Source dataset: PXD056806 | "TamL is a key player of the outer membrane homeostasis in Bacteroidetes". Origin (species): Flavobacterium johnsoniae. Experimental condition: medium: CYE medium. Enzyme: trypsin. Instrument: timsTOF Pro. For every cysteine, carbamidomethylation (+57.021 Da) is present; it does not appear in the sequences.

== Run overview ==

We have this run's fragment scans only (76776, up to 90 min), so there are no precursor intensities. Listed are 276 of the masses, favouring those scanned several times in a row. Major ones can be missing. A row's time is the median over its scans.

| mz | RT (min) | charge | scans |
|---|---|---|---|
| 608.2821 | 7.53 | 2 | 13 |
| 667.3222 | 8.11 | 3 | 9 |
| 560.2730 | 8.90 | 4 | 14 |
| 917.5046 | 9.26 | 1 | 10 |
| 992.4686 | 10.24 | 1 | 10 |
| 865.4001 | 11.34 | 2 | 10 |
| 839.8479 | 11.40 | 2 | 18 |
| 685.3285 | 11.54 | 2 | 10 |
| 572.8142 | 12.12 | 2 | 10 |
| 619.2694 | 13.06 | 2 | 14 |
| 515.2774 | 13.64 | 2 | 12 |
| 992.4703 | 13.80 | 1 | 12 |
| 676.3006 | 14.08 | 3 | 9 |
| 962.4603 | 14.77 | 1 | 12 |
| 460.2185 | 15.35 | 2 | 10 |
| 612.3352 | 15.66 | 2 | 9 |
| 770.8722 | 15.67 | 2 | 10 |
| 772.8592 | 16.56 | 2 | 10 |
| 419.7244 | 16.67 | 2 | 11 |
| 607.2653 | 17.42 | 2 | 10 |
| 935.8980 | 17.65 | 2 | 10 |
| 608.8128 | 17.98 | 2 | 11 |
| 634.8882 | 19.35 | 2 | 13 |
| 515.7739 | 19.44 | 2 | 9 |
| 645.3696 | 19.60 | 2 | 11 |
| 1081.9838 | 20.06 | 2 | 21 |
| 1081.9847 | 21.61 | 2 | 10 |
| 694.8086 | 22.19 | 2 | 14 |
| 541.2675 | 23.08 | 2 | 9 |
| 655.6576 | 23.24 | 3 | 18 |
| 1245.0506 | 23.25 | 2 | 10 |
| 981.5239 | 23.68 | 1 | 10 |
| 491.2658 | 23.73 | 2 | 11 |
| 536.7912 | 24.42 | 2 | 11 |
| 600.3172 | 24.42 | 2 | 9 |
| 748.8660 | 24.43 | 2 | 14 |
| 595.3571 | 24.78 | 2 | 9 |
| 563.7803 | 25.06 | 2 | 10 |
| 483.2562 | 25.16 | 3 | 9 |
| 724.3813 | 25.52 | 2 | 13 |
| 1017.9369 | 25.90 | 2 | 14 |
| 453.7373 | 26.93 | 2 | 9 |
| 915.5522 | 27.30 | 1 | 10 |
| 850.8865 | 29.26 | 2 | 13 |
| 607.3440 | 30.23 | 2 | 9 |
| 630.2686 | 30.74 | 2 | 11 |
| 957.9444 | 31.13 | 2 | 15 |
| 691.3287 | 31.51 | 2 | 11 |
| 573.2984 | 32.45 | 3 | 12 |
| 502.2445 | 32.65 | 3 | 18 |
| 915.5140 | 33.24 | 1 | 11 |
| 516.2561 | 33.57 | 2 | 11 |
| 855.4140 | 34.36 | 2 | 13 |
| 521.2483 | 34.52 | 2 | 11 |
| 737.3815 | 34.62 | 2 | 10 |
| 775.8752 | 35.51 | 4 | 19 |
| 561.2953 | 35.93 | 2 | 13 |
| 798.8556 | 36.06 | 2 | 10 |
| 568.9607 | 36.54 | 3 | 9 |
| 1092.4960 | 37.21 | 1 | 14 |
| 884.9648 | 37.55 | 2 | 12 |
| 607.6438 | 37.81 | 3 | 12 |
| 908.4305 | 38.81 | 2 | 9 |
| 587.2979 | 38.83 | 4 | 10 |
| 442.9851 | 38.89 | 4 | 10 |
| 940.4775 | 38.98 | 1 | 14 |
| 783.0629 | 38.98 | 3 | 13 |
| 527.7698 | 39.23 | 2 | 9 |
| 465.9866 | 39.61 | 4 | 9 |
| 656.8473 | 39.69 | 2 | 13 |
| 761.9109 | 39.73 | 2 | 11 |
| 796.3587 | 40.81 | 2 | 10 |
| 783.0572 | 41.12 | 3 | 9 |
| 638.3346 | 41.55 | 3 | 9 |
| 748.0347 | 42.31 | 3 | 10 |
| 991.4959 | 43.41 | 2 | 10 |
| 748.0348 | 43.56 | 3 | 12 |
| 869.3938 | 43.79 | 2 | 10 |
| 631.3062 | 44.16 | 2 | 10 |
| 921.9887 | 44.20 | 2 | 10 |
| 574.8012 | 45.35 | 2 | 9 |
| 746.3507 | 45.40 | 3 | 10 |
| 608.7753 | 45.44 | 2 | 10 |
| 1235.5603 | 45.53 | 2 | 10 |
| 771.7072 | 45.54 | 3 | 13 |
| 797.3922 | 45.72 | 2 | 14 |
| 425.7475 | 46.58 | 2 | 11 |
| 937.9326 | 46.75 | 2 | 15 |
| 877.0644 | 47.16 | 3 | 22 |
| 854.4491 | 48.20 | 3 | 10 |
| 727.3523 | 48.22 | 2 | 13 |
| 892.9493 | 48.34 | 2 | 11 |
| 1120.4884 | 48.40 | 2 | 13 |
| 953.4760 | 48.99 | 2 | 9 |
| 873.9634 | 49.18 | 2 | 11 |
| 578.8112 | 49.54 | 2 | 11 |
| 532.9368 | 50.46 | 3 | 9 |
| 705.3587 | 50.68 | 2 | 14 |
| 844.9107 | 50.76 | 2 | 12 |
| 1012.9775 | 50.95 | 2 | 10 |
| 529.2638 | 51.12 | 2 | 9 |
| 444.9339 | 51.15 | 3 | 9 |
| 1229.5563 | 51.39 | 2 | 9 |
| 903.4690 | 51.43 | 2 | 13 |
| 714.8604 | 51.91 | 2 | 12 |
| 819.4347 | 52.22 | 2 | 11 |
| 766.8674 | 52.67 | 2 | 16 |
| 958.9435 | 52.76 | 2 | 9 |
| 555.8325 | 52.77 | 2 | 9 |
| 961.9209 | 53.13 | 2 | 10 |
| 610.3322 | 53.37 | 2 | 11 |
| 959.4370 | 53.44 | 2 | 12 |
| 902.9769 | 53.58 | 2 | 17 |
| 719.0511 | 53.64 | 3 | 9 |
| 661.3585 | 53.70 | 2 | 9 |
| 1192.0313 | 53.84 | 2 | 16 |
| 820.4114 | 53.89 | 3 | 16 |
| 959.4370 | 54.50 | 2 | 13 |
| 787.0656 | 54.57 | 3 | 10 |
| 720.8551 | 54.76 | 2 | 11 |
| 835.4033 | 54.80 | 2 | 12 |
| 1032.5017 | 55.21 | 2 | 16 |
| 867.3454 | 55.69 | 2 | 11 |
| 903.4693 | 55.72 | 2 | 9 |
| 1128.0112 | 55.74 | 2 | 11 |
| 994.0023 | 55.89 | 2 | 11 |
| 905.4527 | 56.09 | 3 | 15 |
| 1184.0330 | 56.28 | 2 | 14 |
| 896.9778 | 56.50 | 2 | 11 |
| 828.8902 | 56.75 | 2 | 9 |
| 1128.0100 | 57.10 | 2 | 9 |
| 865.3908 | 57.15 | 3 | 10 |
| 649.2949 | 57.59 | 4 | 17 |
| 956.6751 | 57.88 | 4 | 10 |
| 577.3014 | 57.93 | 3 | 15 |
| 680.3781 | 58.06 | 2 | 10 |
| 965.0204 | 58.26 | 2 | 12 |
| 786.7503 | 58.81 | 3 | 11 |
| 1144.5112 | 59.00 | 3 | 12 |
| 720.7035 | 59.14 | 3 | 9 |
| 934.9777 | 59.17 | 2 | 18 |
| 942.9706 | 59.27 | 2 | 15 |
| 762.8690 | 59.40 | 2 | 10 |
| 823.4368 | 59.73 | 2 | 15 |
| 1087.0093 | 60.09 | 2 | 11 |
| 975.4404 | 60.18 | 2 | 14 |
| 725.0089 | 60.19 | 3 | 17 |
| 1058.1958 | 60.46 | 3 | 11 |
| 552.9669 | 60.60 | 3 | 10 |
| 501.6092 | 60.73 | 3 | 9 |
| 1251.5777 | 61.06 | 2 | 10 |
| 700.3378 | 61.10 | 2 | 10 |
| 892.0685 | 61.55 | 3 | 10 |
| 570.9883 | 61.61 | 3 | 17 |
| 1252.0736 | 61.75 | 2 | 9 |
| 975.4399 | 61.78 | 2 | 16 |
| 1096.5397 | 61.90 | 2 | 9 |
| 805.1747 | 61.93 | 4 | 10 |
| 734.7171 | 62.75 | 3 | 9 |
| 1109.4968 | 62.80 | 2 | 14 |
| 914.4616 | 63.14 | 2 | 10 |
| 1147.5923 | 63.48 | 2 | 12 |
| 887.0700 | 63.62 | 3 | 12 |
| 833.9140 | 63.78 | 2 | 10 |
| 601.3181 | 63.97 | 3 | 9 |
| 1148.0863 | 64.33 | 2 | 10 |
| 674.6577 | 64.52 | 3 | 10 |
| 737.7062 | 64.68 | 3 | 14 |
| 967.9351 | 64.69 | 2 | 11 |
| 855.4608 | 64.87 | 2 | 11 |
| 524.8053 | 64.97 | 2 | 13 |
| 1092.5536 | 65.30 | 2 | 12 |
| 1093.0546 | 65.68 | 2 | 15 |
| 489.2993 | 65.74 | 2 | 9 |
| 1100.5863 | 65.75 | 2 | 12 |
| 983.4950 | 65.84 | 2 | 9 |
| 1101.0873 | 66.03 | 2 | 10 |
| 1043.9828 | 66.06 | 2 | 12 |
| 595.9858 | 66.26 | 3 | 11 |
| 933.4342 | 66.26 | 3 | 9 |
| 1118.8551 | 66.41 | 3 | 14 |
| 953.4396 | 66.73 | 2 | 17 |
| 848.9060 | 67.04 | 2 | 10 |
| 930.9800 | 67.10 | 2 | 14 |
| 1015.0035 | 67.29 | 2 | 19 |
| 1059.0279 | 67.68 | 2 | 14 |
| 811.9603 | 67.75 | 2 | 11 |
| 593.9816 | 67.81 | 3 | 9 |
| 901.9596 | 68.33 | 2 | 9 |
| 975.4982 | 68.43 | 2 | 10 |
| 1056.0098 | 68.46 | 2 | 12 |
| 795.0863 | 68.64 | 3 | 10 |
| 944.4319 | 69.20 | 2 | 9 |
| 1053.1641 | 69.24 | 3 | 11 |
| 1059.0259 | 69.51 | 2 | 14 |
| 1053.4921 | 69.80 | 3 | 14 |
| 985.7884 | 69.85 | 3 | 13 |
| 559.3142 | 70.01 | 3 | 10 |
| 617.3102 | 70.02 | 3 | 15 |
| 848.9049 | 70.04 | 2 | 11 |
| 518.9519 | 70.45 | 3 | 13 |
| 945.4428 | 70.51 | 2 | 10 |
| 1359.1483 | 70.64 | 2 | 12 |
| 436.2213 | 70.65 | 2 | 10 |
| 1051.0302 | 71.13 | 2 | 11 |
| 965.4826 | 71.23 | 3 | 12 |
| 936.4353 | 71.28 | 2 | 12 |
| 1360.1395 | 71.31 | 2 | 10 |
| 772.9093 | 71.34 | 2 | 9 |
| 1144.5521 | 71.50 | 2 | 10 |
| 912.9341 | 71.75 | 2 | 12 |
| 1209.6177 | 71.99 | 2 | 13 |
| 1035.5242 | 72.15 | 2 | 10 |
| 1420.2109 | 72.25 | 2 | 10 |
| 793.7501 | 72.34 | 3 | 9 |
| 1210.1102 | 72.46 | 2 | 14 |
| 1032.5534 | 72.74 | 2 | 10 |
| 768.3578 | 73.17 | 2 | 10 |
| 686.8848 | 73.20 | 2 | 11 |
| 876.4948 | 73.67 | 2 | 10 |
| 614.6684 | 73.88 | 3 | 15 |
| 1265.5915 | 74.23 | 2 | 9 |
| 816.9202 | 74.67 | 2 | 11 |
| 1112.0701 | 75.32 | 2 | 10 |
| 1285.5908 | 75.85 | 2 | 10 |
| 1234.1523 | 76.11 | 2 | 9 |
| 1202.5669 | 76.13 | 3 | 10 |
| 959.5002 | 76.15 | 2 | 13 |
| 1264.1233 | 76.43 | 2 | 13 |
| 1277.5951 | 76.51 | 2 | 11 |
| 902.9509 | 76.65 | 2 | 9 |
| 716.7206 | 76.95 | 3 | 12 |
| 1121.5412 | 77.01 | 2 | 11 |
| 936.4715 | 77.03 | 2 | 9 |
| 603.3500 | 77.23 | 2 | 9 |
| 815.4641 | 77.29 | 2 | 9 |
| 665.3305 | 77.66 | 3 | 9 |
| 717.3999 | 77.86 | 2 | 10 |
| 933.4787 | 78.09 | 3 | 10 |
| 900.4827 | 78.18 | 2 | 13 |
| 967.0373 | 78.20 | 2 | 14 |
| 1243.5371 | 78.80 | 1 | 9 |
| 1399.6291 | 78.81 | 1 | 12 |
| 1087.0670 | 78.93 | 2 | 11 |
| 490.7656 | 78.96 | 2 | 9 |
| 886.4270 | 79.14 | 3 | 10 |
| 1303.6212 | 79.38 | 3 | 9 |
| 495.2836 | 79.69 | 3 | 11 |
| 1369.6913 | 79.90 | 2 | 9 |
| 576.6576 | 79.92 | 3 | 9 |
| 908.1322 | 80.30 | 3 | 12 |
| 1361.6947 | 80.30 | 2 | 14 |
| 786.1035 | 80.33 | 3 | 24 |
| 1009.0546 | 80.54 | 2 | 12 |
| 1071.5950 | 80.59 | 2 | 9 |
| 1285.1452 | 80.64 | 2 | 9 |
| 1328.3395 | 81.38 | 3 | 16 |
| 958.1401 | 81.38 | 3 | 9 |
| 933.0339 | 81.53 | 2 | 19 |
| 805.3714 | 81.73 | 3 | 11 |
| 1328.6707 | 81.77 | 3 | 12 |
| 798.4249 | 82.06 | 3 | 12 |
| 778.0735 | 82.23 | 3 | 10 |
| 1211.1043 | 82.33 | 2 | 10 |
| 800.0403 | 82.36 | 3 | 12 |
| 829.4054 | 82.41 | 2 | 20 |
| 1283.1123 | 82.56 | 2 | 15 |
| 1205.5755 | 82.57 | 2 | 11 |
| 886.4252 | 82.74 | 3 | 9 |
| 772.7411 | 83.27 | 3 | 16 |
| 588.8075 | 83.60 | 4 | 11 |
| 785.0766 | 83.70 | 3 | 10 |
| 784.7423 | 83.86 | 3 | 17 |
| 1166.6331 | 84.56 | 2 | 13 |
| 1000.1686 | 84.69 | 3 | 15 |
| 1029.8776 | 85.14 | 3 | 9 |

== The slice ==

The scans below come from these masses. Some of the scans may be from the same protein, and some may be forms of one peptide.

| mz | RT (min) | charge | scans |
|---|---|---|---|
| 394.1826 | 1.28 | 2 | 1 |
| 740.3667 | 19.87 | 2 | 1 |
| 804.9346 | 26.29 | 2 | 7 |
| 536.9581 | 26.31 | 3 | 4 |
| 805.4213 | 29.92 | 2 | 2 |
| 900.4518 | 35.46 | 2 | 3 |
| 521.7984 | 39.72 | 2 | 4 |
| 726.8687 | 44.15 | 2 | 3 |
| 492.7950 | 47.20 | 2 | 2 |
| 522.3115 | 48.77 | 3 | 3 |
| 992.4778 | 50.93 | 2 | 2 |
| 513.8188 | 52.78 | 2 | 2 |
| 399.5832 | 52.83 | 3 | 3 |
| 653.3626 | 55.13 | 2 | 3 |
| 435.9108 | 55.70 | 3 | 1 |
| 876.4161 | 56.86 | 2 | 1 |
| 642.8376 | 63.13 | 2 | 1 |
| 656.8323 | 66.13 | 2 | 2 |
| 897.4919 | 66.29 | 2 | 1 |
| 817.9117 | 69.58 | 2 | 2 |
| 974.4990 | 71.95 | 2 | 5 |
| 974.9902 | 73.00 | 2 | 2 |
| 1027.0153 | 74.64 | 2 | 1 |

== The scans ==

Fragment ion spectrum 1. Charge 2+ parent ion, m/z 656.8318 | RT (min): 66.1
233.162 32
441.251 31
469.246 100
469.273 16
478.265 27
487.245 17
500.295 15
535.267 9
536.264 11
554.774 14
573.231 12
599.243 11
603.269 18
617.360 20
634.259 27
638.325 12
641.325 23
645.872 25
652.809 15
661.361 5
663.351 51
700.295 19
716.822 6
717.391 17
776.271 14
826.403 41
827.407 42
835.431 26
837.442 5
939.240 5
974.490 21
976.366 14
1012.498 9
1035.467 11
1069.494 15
Fragment matches: none made
Rank 1: no reliable match

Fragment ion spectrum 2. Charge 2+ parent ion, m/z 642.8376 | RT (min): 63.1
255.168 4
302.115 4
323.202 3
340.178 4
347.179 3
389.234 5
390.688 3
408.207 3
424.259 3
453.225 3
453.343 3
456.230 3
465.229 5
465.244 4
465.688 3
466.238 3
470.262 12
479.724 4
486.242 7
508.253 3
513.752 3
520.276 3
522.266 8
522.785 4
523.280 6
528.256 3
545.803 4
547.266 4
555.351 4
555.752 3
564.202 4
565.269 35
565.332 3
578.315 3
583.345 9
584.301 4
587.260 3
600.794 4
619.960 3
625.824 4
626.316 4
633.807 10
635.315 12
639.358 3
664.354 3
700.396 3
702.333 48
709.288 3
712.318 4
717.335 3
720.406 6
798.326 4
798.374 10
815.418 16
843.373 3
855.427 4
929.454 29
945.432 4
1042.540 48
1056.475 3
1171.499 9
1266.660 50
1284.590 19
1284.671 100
Fragment matches:
y5: 702.333
y6 +L: 815.418
y6^2: 408.207
b4: 470.262
b5 +L: 583.345
y6-NH3: 798.374
y8-NH3^2: 528.256
y9-H2O^2: 584.301
b3-H2O: 323.202
b5-H2O: 565.332
a5: 555.351
parent: 1284.671
Rank 1: VLQELFYNMK
Chance of being right: 0.60

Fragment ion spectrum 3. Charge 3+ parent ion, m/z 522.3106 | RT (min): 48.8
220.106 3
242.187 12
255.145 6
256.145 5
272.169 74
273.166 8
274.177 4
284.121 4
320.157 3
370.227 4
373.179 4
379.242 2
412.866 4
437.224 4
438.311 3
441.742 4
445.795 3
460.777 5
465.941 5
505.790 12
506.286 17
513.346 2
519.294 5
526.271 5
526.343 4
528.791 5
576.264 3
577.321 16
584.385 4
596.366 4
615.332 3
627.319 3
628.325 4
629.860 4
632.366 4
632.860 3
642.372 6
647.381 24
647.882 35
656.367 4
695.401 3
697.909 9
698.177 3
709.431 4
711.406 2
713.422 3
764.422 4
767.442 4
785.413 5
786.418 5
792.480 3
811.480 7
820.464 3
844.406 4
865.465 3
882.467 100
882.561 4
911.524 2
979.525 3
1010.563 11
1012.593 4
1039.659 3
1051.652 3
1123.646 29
Fragment matches:
y2 +PR: 272.169
y9^2: 528.791
y10^2 +P: 577.321
y12^2 +LK: 697.909
b7: 695.401
b12^2: 647.381
y2-NH3: 255.145
y4-NH3: 526.271
y5-NH3: 627.319
y11-H2O^2: 632.366
y11-NH3^2: 632.860
internal PEG: 284.121
internal TRD: 373.179
b12^2 isotope: 647.882
Rank 1: GILKPEGLLTRDPR
Chance of being right: 0.90

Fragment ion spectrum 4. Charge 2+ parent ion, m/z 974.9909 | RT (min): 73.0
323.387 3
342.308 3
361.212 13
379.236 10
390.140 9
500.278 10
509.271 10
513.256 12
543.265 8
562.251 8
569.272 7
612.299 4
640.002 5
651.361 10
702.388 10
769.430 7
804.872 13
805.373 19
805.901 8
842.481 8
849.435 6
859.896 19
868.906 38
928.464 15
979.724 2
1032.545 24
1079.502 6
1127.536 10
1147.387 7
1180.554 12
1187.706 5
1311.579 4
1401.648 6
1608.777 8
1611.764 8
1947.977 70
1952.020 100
Fragment matches:
y3 +DVK: 361.212
y9: 1079.502
y10 +T: 1180.554
y11 +M: 1311.579
y14 +PLS: 1608.777
y14^2: 804.872
y15^2 +Q: 868.906
b7: 769.430
y15-H2O^2: 859.896
y14^2 isotope: 805.373
Rank 1: VLQPLSMTEN(+0.98)VNNFDVK
Chance of being right: 0.30
Also possible: VLQPLSMTENVN(+0.98)NFDVK (0.25); VLQPLSMTENVNN(+0.98)FDVK (0.25)

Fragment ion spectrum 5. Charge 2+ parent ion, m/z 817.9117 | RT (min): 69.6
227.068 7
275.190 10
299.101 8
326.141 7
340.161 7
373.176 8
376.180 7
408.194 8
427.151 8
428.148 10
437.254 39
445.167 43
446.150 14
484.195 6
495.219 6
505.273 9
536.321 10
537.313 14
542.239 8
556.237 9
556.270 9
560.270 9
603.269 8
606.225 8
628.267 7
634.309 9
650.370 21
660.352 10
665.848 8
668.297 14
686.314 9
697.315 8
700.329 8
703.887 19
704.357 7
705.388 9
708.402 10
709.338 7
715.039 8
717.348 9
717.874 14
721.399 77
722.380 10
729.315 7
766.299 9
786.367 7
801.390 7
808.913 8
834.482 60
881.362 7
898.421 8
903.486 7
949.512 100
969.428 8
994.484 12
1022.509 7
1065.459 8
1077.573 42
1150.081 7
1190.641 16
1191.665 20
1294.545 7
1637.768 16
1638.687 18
Fragment matches:
y3 +YVR: 437.254
y4 +V: 536.321
y5 +N: 650.370
y6 +A: 721.399
y7 +L: 834.482
y8 +D: 949.512
y9 +Q: 1077.573
y10 +L: 1190.641
y11^2 +E: 660.352
b4: 445.167
b6 +LQ: 686.314
b3-NH3: 299.101
b4-H2O: 427.151
b4-NH3: 428.148
b6-H2O: 668.297
parent-H2O^2: 808.913
Rank 1: SNNELQDLANVYVR
Chance of being right: 0.99

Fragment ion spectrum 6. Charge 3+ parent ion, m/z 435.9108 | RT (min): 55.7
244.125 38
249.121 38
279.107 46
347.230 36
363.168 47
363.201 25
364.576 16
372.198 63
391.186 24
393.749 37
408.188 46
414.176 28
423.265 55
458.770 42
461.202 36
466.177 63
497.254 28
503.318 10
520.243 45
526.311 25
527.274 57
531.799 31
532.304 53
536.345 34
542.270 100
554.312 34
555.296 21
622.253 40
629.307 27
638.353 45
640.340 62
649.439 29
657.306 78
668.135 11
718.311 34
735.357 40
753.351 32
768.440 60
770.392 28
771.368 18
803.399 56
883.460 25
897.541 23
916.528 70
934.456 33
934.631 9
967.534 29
Fragment matches:
y3 +YLK: 423.265
y4 +L: 536.345
y5 +L: 649.439
y6^2 +H: 393.749
y8^2 +FE: 531.799
b2 +DK: 244.125
b4 +FE: 520.243
b5 +H: 657.306
b6 +L: 770.392
b7 +L: 883.460
b6-NH3: 753.351
a3: 363.201
a5: 629.307
internal FEH: 414.176
Rank 1: DKFEHLLYLK
Chance of being right: 0.99

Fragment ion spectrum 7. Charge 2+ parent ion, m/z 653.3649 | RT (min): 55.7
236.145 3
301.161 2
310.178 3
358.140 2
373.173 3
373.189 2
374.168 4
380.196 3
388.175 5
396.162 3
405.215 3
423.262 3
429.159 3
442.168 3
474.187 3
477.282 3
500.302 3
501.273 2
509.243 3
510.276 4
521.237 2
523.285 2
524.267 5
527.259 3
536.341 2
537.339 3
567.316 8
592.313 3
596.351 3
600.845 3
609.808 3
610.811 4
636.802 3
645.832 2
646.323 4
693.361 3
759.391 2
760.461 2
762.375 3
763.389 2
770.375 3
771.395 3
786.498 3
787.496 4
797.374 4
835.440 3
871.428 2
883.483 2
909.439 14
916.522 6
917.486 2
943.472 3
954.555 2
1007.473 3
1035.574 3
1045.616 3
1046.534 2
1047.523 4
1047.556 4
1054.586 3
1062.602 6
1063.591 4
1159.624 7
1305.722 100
Same neutral mass as scan 6, in a different charge state and at about the same time. Recurring here: scan 6's b6, y3 and y4.
Fragment matches:
y3 +YLK: 423.262
y4 +L: 536.341
y6 +HL: 786.498
y8 +FE: 1062.602
b6: 770.375
b7 +L: 883.483
b8 +Y: 1046.534
b9 +L: 1159.624
y8-NH3^2: 523.285
b3-H2O: 373.189
b3-NH3: 374.168
parent: 1305.722
Rank 1: DKFEHLLYLK
Chance of being right: 0.90

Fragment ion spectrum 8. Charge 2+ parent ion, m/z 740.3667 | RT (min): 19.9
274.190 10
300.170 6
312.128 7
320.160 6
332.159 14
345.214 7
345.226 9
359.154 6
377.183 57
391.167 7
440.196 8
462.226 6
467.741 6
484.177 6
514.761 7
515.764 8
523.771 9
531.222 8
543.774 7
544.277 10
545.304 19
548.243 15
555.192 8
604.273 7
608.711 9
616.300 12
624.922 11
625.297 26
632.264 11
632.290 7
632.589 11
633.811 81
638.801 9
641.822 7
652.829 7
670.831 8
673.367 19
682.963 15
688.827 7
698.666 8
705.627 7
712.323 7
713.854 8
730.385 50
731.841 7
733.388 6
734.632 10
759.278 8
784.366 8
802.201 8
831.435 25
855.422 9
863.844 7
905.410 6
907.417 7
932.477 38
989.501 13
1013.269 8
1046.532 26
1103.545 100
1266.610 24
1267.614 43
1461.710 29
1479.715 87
Fragment matches:
y2 +VR: 274.190
y3 +A: 345.226
y5 +AE: 545.304
y6 +Q: 673.367
y7 +G: 730.385
y8 +T: 831.435
y9 +T: 932.477
y10 +G: 989.501
y11 +G: 1046.532
y11^2: 523.771
y12 +G: 1103.545
y13 +Y: 1266.610
y13^2: 633.811
b3 +NVY: 377.183
b6 +GGG: 548.243
y11-H2O^2: 514.761
y13-NH3^2: 625.297
b6-NH3: 531.222
b7-NH3: 632.264
parent-NH3^2: 731.841
parent: 1479.715
internal VYG: 320.160
Rank 1: NVYGGGTTGQAEAVR
Chance of being right: 0.99

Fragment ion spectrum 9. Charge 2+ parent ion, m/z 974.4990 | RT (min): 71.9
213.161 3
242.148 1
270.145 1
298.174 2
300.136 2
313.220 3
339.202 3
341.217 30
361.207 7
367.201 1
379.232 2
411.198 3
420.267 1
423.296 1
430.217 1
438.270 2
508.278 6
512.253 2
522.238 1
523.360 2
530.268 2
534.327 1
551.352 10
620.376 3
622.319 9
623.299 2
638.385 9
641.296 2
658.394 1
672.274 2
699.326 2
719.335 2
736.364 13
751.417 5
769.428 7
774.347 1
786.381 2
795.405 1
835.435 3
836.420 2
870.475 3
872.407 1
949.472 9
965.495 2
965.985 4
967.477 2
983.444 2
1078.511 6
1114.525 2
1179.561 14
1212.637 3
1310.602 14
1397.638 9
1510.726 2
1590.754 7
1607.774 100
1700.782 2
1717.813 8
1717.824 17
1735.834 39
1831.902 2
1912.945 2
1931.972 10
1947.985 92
Fragment matches:
y3 +DVK: 361.207
y4 +F: 508.278
y5 +N: 622.319
y6 +N: 736.364
y7 +V: 835.435
y8 +N: 949.472
y9 +E: 1078.511
y10 +T: 1179.561
y11 +M: 1310.602
y12 +S: 1397.638
y12^2: 699.326
y13 +L: 1510.726
y14 +P: 1607.774
y15 +Q: 1735.834
b2 +VL: 213.161
b3 +Q: 341.217
b4 +P: 438.270
b5 +L: 551.352
b6 +S: 638.385
b7 +M: 769.428
b8 +T: 870.475
b11 +ENV: 1212.637
y6-NH3: 719.335
y14-NH3: 1590.754
y15-H2O: 1717.824
y16-NH3: 1831.902
b4-H2O: 420.267
b5-NH3: 534.327
b6-H2O: 620.376
b7-H2O: 751.417
a3: 313.220
a5: 523.360
parent-H2O^2: 965.495
parent-NH3^2: 965.985
parent: 1947.985
internal LQ: 242.148
internal PLS: 298.174
internal LQP: 339.202
internal PLSMT: 530.268
Rank 1: VLQPLSMTENVNNFDVK
Chance of being right: 0.99

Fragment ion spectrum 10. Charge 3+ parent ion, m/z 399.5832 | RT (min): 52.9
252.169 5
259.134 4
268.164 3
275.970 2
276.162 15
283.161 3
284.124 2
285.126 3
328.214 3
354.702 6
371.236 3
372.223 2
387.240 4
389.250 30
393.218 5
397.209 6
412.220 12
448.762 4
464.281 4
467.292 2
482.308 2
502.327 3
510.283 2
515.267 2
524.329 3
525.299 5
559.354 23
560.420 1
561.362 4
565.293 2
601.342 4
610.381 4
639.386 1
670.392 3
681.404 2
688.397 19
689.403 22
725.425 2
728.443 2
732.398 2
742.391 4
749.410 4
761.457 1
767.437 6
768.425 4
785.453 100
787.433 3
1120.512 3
Fragment matches:
y2 +TR: 276.162
y3 +L: 389.250
y4 +L: 502.327
y5 +G: 559.354
y6 +E: 688.397
y7 +P: 785.453
y3-H2O: 371.236
y3-NH3: 372.223
y6-H2O: 670.392
y7-H2O: 767.437
y7-NH3: 768.425
y8-NH3^2: 448.762
y10-H2O^2: 561.362
internal PEG: 284.124
internal PEGL: 397.209
internal KPEG: 412.220
Rank 1: GILKPEGLLTR
Chance of being right: 0.99

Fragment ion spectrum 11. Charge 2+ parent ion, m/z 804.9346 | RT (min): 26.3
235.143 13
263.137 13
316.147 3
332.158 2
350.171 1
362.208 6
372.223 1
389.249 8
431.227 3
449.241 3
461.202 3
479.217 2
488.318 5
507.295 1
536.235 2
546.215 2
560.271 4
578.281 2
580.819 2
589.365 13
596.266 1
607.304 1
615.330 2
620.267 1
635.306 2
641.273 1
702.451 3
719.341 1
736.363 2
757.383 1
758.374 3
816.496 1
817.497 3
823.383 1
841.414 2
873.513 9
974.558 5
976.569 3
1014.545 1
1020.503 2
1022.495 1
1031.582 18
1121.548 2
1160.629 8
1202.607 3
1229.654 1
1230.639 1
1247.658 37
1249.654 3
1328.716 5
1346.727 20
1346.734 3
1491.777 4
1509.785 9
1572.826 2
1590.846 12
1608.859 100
Fragment matches:
y3 +NKK: 389.249
y4 +V: 488.318
y5 +T: 589.365
y6 +I: 702.451
y7 +N: 816.496
y8 +G: 873.513
y9 +T: 974.558
y10 +G: 1031.582
y11 +E: 1160.629
y11^2: 580.819
y12 +S: 1247.658
y13 +V: 1346.727
y14 +Y: 1509.785
b2 +VY: 263.137
b3 +V: 362.208
b4 +S: 449.241
b5 +E: 578.281
b6 +G: 635.306
b7 +T: 736.363
b10 +GNI: 1020.503
b11 +T: 1121.548
y3-NH3: 372.223
y10-NH3: 1014.545
y10-H2O^2: 507.295
y12-H2O: 1229.654
y12-NH3: 1230.639
y12-H2O^2: 615.330
y13-H2O: 1328.716
y14-H2O: 1491.777
b4-H2O: 431.227
b5-H2O: 560.271
b12-H2O: 1202.607
a2: 235.143
parent: 1608.859
internal YVS-H2O: 332.158
internal YVS: 350.171
internal YVSE: 479.217
Rank 1: VYVSEGTGNITVNKK
Chance of being right: 0.99

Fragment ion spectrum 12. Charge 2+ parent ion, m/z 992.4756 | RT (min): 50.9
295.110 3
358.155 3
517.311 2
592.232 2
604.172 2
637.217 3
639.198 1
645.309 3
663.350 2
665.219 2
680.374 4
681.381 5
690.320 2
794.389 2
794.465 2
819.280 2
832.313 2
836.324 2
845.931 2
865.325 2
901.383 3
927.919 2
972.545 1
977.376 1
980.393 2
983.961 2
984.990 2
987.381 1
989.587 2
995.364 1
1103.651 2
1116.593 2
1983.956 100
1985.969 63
Fragment matches:
y4: 517.311
y5 +Y: 680.374
y8 +PVL: 989.587
b2 +MY: 295.110
b5 +NDD: 639.198
b8 +ELN: 995.364
y5-NH3: 663.350
y8-NH3: 972.545
b8-H2O: 977.376
parent-NH3^2: 983.961
parent: 1983.956
Rank 1: MYNDDELNPVLYQNKK
Chance of being right: 0.90

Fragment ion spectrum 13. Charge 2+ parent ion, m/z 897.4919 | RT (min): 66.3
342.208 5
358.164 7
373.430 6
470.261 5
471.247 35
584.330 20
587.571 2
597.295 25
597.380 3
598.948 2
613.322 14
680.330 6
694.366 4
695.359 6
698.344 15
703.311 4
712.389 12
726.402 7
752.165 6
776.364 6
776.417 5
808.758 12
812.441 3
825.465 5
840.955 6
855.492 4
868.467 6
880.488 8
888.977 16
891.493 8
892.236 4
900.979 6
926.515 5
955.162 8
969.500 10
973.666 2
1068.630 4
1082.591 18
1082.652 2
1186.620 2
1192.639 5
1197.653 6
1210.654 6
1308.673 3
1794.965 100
Fragment matches:
y5: 597.295
y6 +T: 698.344
y8 +GL: 868.467
y9 +T: 969.500
y10 +L: 1082.591
y11 +Q: 1210.654
y14^2 +EVI: 776.417
y15^2 +E: 840.955
b4: 471.247
b5 +I: 584.330
b6 +Q: 712.389
b7 +L: 825.465
b8 +T: 926.515
b11 +GLT: 1197.653
y6-H2O: 680.330
y11-H2O: 1192.639
b6-H2O: 694.366
b6-NH3: 695.359
parent-NH3^2: 888.977
internal EEV: 358.164
internal EVIQ: 470.261
Rank 1: IEEVIQLTGLTPESHK
Chance of being right: 0.99

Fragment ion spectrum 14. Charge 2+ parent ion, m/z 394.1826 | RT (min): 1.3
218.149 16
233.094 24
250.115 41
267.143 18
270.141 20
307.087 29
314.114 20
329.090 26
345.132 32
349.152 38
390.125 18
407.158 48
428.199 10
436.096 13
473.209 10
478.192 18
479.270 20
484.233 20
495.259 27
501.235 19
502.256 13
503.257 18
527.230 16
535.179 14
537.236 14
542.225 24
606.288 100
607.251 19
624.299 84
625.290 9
Fragment matches: none made
Rank 1: no confident match

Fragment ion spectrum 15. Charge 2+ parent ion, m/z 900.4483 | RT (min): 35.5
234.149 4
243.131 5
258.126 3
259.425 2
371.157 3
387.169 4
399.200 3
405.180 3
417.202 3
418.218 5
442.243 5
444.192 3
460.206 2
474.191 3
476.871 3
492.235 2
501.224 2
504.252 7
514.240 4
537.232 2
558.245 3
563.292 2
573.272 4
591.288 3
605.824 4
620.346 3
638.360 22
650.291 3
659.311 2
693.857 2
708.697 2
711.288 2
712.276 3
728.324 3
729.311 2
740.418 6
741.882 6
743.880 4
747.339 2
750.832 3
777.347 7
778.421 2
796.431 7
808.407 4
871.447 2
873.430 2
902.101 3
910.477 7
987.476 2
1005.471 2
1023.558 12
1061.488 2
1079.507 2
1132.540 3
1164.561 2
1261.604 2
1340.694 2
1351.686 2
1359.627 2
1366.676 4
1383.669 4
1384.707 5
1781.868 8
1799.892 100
Fragment matches:
y2 +SK: 234.149
y4 +HA: 442.243
y6 +PV: 638.360
y8 +GT: 796.431
y9 +N: 910.477
y10 +I: 1023.558
y14: 1383.669
y15^2 +V: 741.882
b5: 504.252
b6 +S: 591.288
b8 +GE: 777.347
b11 +ING: 1061.488
y6-H2O: 620.346
y8-H2O: 778.421
y14-NH3: 1366.676
b4-H2O: 399.200
b6-H2O: 573.272
parent: 1799.892
internal MVSS: 405.180
Rank 1: SVMVSSGEINGTPVHASK
Chance of being right: 0.99

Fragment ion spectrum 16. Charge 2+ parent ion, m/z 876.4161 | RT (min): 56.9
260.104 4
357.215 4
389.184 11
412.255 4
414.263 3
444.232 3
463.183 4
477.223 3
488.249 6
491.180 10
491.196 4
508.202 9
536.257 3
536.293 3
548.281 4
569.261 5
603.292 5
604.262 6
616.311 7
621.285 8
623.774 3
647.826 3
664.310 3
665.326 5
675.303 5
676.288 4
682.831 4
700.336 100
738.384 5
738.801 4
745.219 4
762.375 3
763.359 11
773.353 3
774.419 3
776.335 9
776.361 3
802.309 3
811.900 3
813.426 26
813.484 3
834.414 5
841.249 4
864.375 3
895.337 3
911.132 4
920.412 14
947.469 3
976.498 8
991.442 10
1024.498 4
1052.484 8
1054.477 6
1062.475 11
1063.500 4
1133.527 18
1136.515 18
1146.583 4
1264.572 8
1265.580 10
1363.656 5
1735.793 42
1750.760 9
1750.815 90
Fragment matches:
y6: 603.292
y7 +P: 700.336
y8 +L: 813.426
y9 +Y: 976.498
y10 +C: 1136.515
y11 +Q: 1264.572
y12 +V: 1363.656
b4: 389.184
b5 +V: 488.249
b6 +Q: 616.311
b7 +C: 776.335
b9 +YL: 1052.484
y11-H2O^2: 623.774
a9: 1024.498
internal SAVV: 357.215
y11 isotope: 1265.580
Rank 1: MSAVVQCYLPGNEGAR
Chance of being right: 0.90

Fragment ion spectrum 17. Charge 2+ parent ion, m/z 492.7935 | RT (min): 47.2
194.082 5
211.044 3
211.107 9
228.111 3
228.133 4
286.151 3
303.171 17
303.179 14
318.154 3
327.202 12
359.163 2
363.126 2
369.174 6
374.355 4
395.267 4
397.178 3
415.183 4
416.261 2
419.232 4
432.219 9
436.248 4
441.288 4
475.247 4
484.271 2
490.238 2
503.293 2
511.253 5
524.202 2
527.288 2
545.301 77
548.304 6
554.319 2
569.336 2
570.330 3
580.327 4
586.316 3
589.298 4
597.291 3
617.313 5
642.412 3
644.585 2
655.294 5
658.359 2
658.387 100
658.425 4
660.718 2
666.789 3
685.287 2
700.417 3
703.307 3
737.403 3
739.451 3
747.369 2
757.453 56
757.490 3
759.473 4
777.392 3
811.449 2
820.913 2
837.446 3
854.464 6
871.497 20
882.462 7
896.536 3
Fragment matches:
y2 +QR: 303.179
y3 +E: 432.219
y4 +L: 545.301
y5 +L: 658.387
y6 +V: 757.453
y7 +N: 871.497
y7^2: 436.248
b2 +LN: 228.133
b3 +V: 327.202
y2-NH3: 286.151
y4-H2O: 527.288
y6-H2O: 739.451
y7-NH3: 854.464
b2-NH3: 211.107
internal LLEQ: 484.271
Rank 1: LNVLLEQR
Chance of being right: 0.99

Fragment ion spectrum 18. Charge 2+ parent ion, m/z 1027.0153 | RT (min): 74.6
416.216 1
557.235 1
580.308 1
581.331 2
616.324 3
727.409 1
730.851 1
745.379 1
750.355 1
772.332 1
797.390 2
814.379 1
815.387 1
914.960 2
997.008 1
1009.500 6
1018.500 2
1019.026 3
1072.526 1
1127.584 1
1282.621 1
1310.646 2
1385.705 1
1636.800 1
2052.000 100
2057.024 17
Fragment matches:
y9: 1009.500
b5: 416.216
b7 +SL: 616.324
b8 +Q(+0.98): 745.379
parent-NH3^2: 1018.500
Rank 1: IGTSGSLQ(+0.98)ADIPVDSFVMSK
Chance of being right: 0.40
Also possible: IGTSGSLQADIPVDSFVMSK selected as M+1 (0.20)

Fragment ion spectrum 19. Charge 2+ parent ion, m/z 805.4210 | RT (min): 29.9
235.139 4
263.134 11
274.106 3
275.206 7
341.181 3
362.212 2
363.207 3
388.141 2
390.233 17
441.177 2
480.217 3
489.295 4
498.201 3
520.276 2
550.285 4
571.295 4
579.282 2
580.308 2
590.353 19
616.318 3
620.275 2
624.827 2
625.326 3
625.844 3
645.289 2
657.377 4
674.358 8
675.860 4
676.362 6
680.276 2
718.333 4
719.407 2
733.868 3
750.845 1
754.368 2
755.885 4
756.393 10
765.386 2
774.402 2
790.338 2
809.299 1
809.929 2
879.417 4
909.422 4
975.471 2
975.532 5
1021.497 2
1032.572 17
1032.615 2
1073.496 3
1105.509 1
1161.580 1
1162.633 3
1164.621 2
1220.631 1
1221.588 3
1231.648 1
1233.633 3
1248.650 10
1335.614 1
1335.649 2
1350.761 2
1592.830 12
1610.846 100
Relative to scan 11, the neutral mass is about 0.97 Da heavier. The peaks in common include that scan's b2 and b3. Moved by the same mass: scan 11's y4 to 489.295, y9 to 975.532, y10 to 1032.572, y12 to 1248.650.
Fragment matches:
y2 +KK: 275.206
y3 +N(+0.98): 390.233
y4 +V: 489.295
y5 +T: 590.353
y9: 975.532
y10 +G: 1032.572
y12 +SE: 1248.650
y12^2: 624.827
y13^2 +V: 674.358
y14^2 +Y: 755.885
b2 +VY: 263.134
b3 +V: 362.212
b12: 1220.631
b13 +N(+0.98): 1335.649
y12-NH3^2: 616.318
b7-H2O: 718.333
internal SEG: 274.106
y12^2 isotope: 625.326
Rank 1: VYVSEGTGNITVN(+0.98)KK
Chance of being right: 0.98

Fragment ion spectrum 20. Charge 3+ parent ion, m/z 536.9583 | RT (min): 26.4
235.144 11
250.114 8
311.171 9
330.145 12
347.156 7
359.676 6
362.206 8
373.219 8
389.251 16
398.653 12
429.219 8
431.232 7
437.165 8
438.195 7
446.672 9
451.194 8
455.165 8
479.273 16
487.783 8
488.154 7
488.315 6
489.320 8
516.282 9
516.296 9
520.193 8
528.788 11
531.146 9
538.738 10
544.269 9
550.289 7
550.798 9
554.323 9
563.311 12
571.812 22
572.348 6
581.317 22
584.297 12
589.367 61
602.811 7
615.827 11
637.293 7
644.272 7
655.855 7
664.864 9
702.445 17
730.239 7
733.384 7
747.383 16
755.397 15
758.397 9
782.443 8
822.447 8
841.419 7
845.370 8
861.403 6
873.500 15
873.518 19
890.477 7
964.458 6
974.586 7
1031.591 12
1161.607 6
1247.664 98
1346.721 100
The same neutral mass as scan 11, in a different charge state and at about the same time. The peaks in common include scan 11's y3, y4, y5, y6, y8, y10, y12 and y13.
Fragment matches:
y3 +NKK: 389.251
y4 +V: 488.315
y5 +T: 589.367
y6 +I: 702.445
y8 +GN: 873.518
y9^2 +T: 487.783
y10 +G: 1031.591
y10^2: 516.296
y12 +SE: 1247.664
y13 +V: 1346.721
y14^2 +Y: 755.397
b3 +VYV: 362.206
y5-NH3: 572.348
y9-NH3^2: 479.273
y11-H2O^2: 571.812
y12-NH3^2: 615.827
y13-H2O^2: 664.864
b4-H2O: 431.232
a2: 235.144
Rank 1: VYVSEGTGNITVNKK
Chance of being right: 0.99

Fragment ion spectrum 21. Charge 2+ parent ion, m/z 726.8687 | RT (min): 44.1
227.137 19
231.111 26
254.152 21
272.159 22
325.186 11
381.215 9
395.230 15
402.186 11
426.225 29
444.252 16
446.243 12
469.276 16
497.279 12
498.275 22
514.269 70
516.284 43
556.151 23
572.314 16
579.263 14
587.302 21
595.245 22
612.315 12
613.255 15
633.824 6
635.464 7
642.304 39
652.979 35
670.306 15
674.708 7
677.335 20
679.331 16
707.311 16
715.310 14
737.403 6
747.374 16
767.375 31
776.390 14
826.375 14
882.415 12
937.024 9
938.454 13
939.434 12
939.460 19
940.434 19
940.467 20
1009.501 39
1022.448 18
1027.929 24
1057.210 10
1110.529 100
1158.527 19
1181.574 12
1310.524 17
Fragment matches:
y5: 514.269
y6 +Y: 677.335
y9 +GGF: 938.454
y10 +A: 1009.501
y11 +T: 1110.529
y12 +A: 1181.574
b3 +GIT: 272.159
b5 +AT: 444.252
b7 +AG: 572.314
b9 +GF: 776.390
b10 +Y: 939.460
b3-H2O: 254.152
b4-H2O: 325.186
b6-H2O: 497.279
b10 isotope: 940.467
Rank 1: GITATAGGFYGPQGR
Chance of being right: 0.99

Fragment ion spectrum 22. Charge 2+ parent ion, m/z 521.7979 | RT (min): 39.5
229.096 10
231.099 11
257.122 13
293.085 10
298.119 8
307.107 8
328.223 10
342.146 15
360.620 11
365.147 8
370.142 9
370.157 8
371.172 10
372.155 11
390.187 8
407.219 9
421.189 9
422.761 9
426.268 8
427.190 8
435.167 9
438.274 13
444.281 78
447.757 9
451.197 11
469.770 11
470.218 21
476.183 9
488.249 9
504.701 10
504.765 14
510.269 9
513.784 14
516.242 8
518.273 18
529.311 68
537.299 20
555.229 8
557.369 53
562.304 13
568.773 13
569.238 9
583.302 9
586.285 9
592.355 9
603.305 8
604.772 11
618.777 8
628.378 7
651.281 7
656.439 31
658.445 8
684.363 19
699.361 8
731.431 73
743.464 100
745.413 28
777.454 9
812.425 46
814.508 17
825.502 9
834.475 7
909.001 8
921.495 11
Fragment matches:
y4: 444.281
y5 +L: 557.369
y6 +V: 656.439
y7 +S: 743.464
y8 +A: 814.508
b2 +NN: 229.096
y4-H2O: 426.268
b4-NH3: 370.142
Rank 1: NNASVLPLSK
Chance of being right: 0.99

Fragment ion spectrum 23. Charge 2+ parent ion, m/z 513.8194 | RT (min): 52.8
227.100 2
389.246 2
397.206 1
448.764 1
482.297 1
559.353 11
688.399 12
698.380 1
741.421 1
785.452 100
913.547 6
Relative to scan 10, the neutral mass is about 170.10 Da lighter. Recurring here: that scan's y3, y5, y6 and y7.
Fragment matches:
y3 +LTR: 389.246
y5 +GL: 559.353
y6 +E: 688.399
y7 +P: 785.452
y8 +K: 913.547
y8-NH3^2: 448.764
internal PE: 227.100
internal PEGL: 397.206
Rank 1: LKPEGLLTR
Chance of being right: 0.99

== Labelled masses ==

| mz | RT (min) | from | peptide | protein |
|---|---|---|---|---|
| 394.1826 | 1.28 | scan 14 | unlabelled | - |
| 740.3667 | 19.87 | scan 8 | NVYGGGTTGQAEAVR | rpsI |
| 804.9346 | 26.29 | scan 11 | VYVSEGTGNITVNKK | rpsI |
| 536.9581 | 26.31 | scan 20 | VYVSEGTGNITVNKK | rpsI |
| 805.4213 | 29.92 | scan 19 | VYVSEGTGNITVN(+0.98)KK | rpsI |
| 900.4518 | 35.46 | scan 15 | SVMVSSGEINGTPVHASK | beta-glucosidase (A5FJM2) |
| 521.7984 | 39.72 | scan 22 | NNASVLPLSK | beta-glucosidase (A5FJM2) |
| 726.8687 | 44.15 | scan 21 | GITATAGGFYGPQGR | Uridine phosphorylase (A0A1M5SV64) |
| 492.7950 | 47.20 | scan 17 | LNVLLEQR | DUF4254 domain-containing protein (A0A1M6PUS6) |
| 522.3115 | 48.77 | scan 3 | GILKPEGLLTRDPR | rpsI |
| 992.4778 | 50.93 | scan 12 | MYNDDELNPVLYQNKK | DUF4254 domain-containing protein (A0A1M6PUS6) |
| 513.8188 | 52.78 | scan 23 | LKPEGLLTR | rpsI |
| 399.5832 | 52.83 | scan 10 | GILKPEGLLTR | rpsI |
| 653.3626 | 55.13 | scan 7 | DKFEHLLYLK | DUF4254 domain-containing protein (A0A1M6PUS6) |
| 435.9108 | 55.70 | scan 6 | DKFEHLLYLK | DUF4254 domain-containing protein (A0A1M6PUS6) |
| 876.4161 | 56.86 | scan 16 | MSAVVQCYLPGNEGAR | beta-glucosidase (A5FJM2) |
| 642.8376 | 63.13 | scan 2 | VLQELFYNMK (uncertain) | Tetratricopeptide repeat-containing protein (A0A1M5KBM1), if the peptide is right |
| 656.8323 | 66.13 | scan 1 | unlabelled | - |
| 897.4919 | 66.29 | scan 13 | IEEVIQLTGLTPESHK | gldA |
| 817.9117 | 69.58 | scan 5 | SNNELQDLANVYVR | Acriflavin resistance protein (A5FBY4) |
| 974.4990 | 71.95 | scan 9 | VLQPLSMTENVNNFDVK | rpsI |
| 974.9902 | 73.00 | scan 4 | VLQPLSMTEN(+0.98)VNNFDVK (only a guess) | rpsI, if the peptide is right |
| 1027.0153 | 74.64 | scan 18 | IGTSGSLQ(+0.98)ADIPVDSFVMSK (only a guess) | Uridine phosphorylase (A0A1M5SV64), if the peptide is right |

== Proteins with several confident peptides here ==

- Scans 3, 8, 9, 10, 11, 19, 20 and 23: 6 peptides of Small ribosomal subunit protein uS9 (rpsI, A0A1M6R974). These scans cover residues 17-31, 46-62, 64-78 and 94-107 of its 128 residues. Scan 4 may belong here too.
- Scans 6, 7, 12 and 17: 3 peptides of DUF4254 domain-containing protein (SAMN05444388_101901, A0A1M6PUS6). These scans cover residues 34-43, 150-157 and 186-201 of its 201 residues.
- Scans 15, 16 and 22: 3 peptides of beta-glucosidase (Fjoh_1564, A5FJM2). These scans cover residues 267-284, 414-423 and 563-578 of its 755 residues.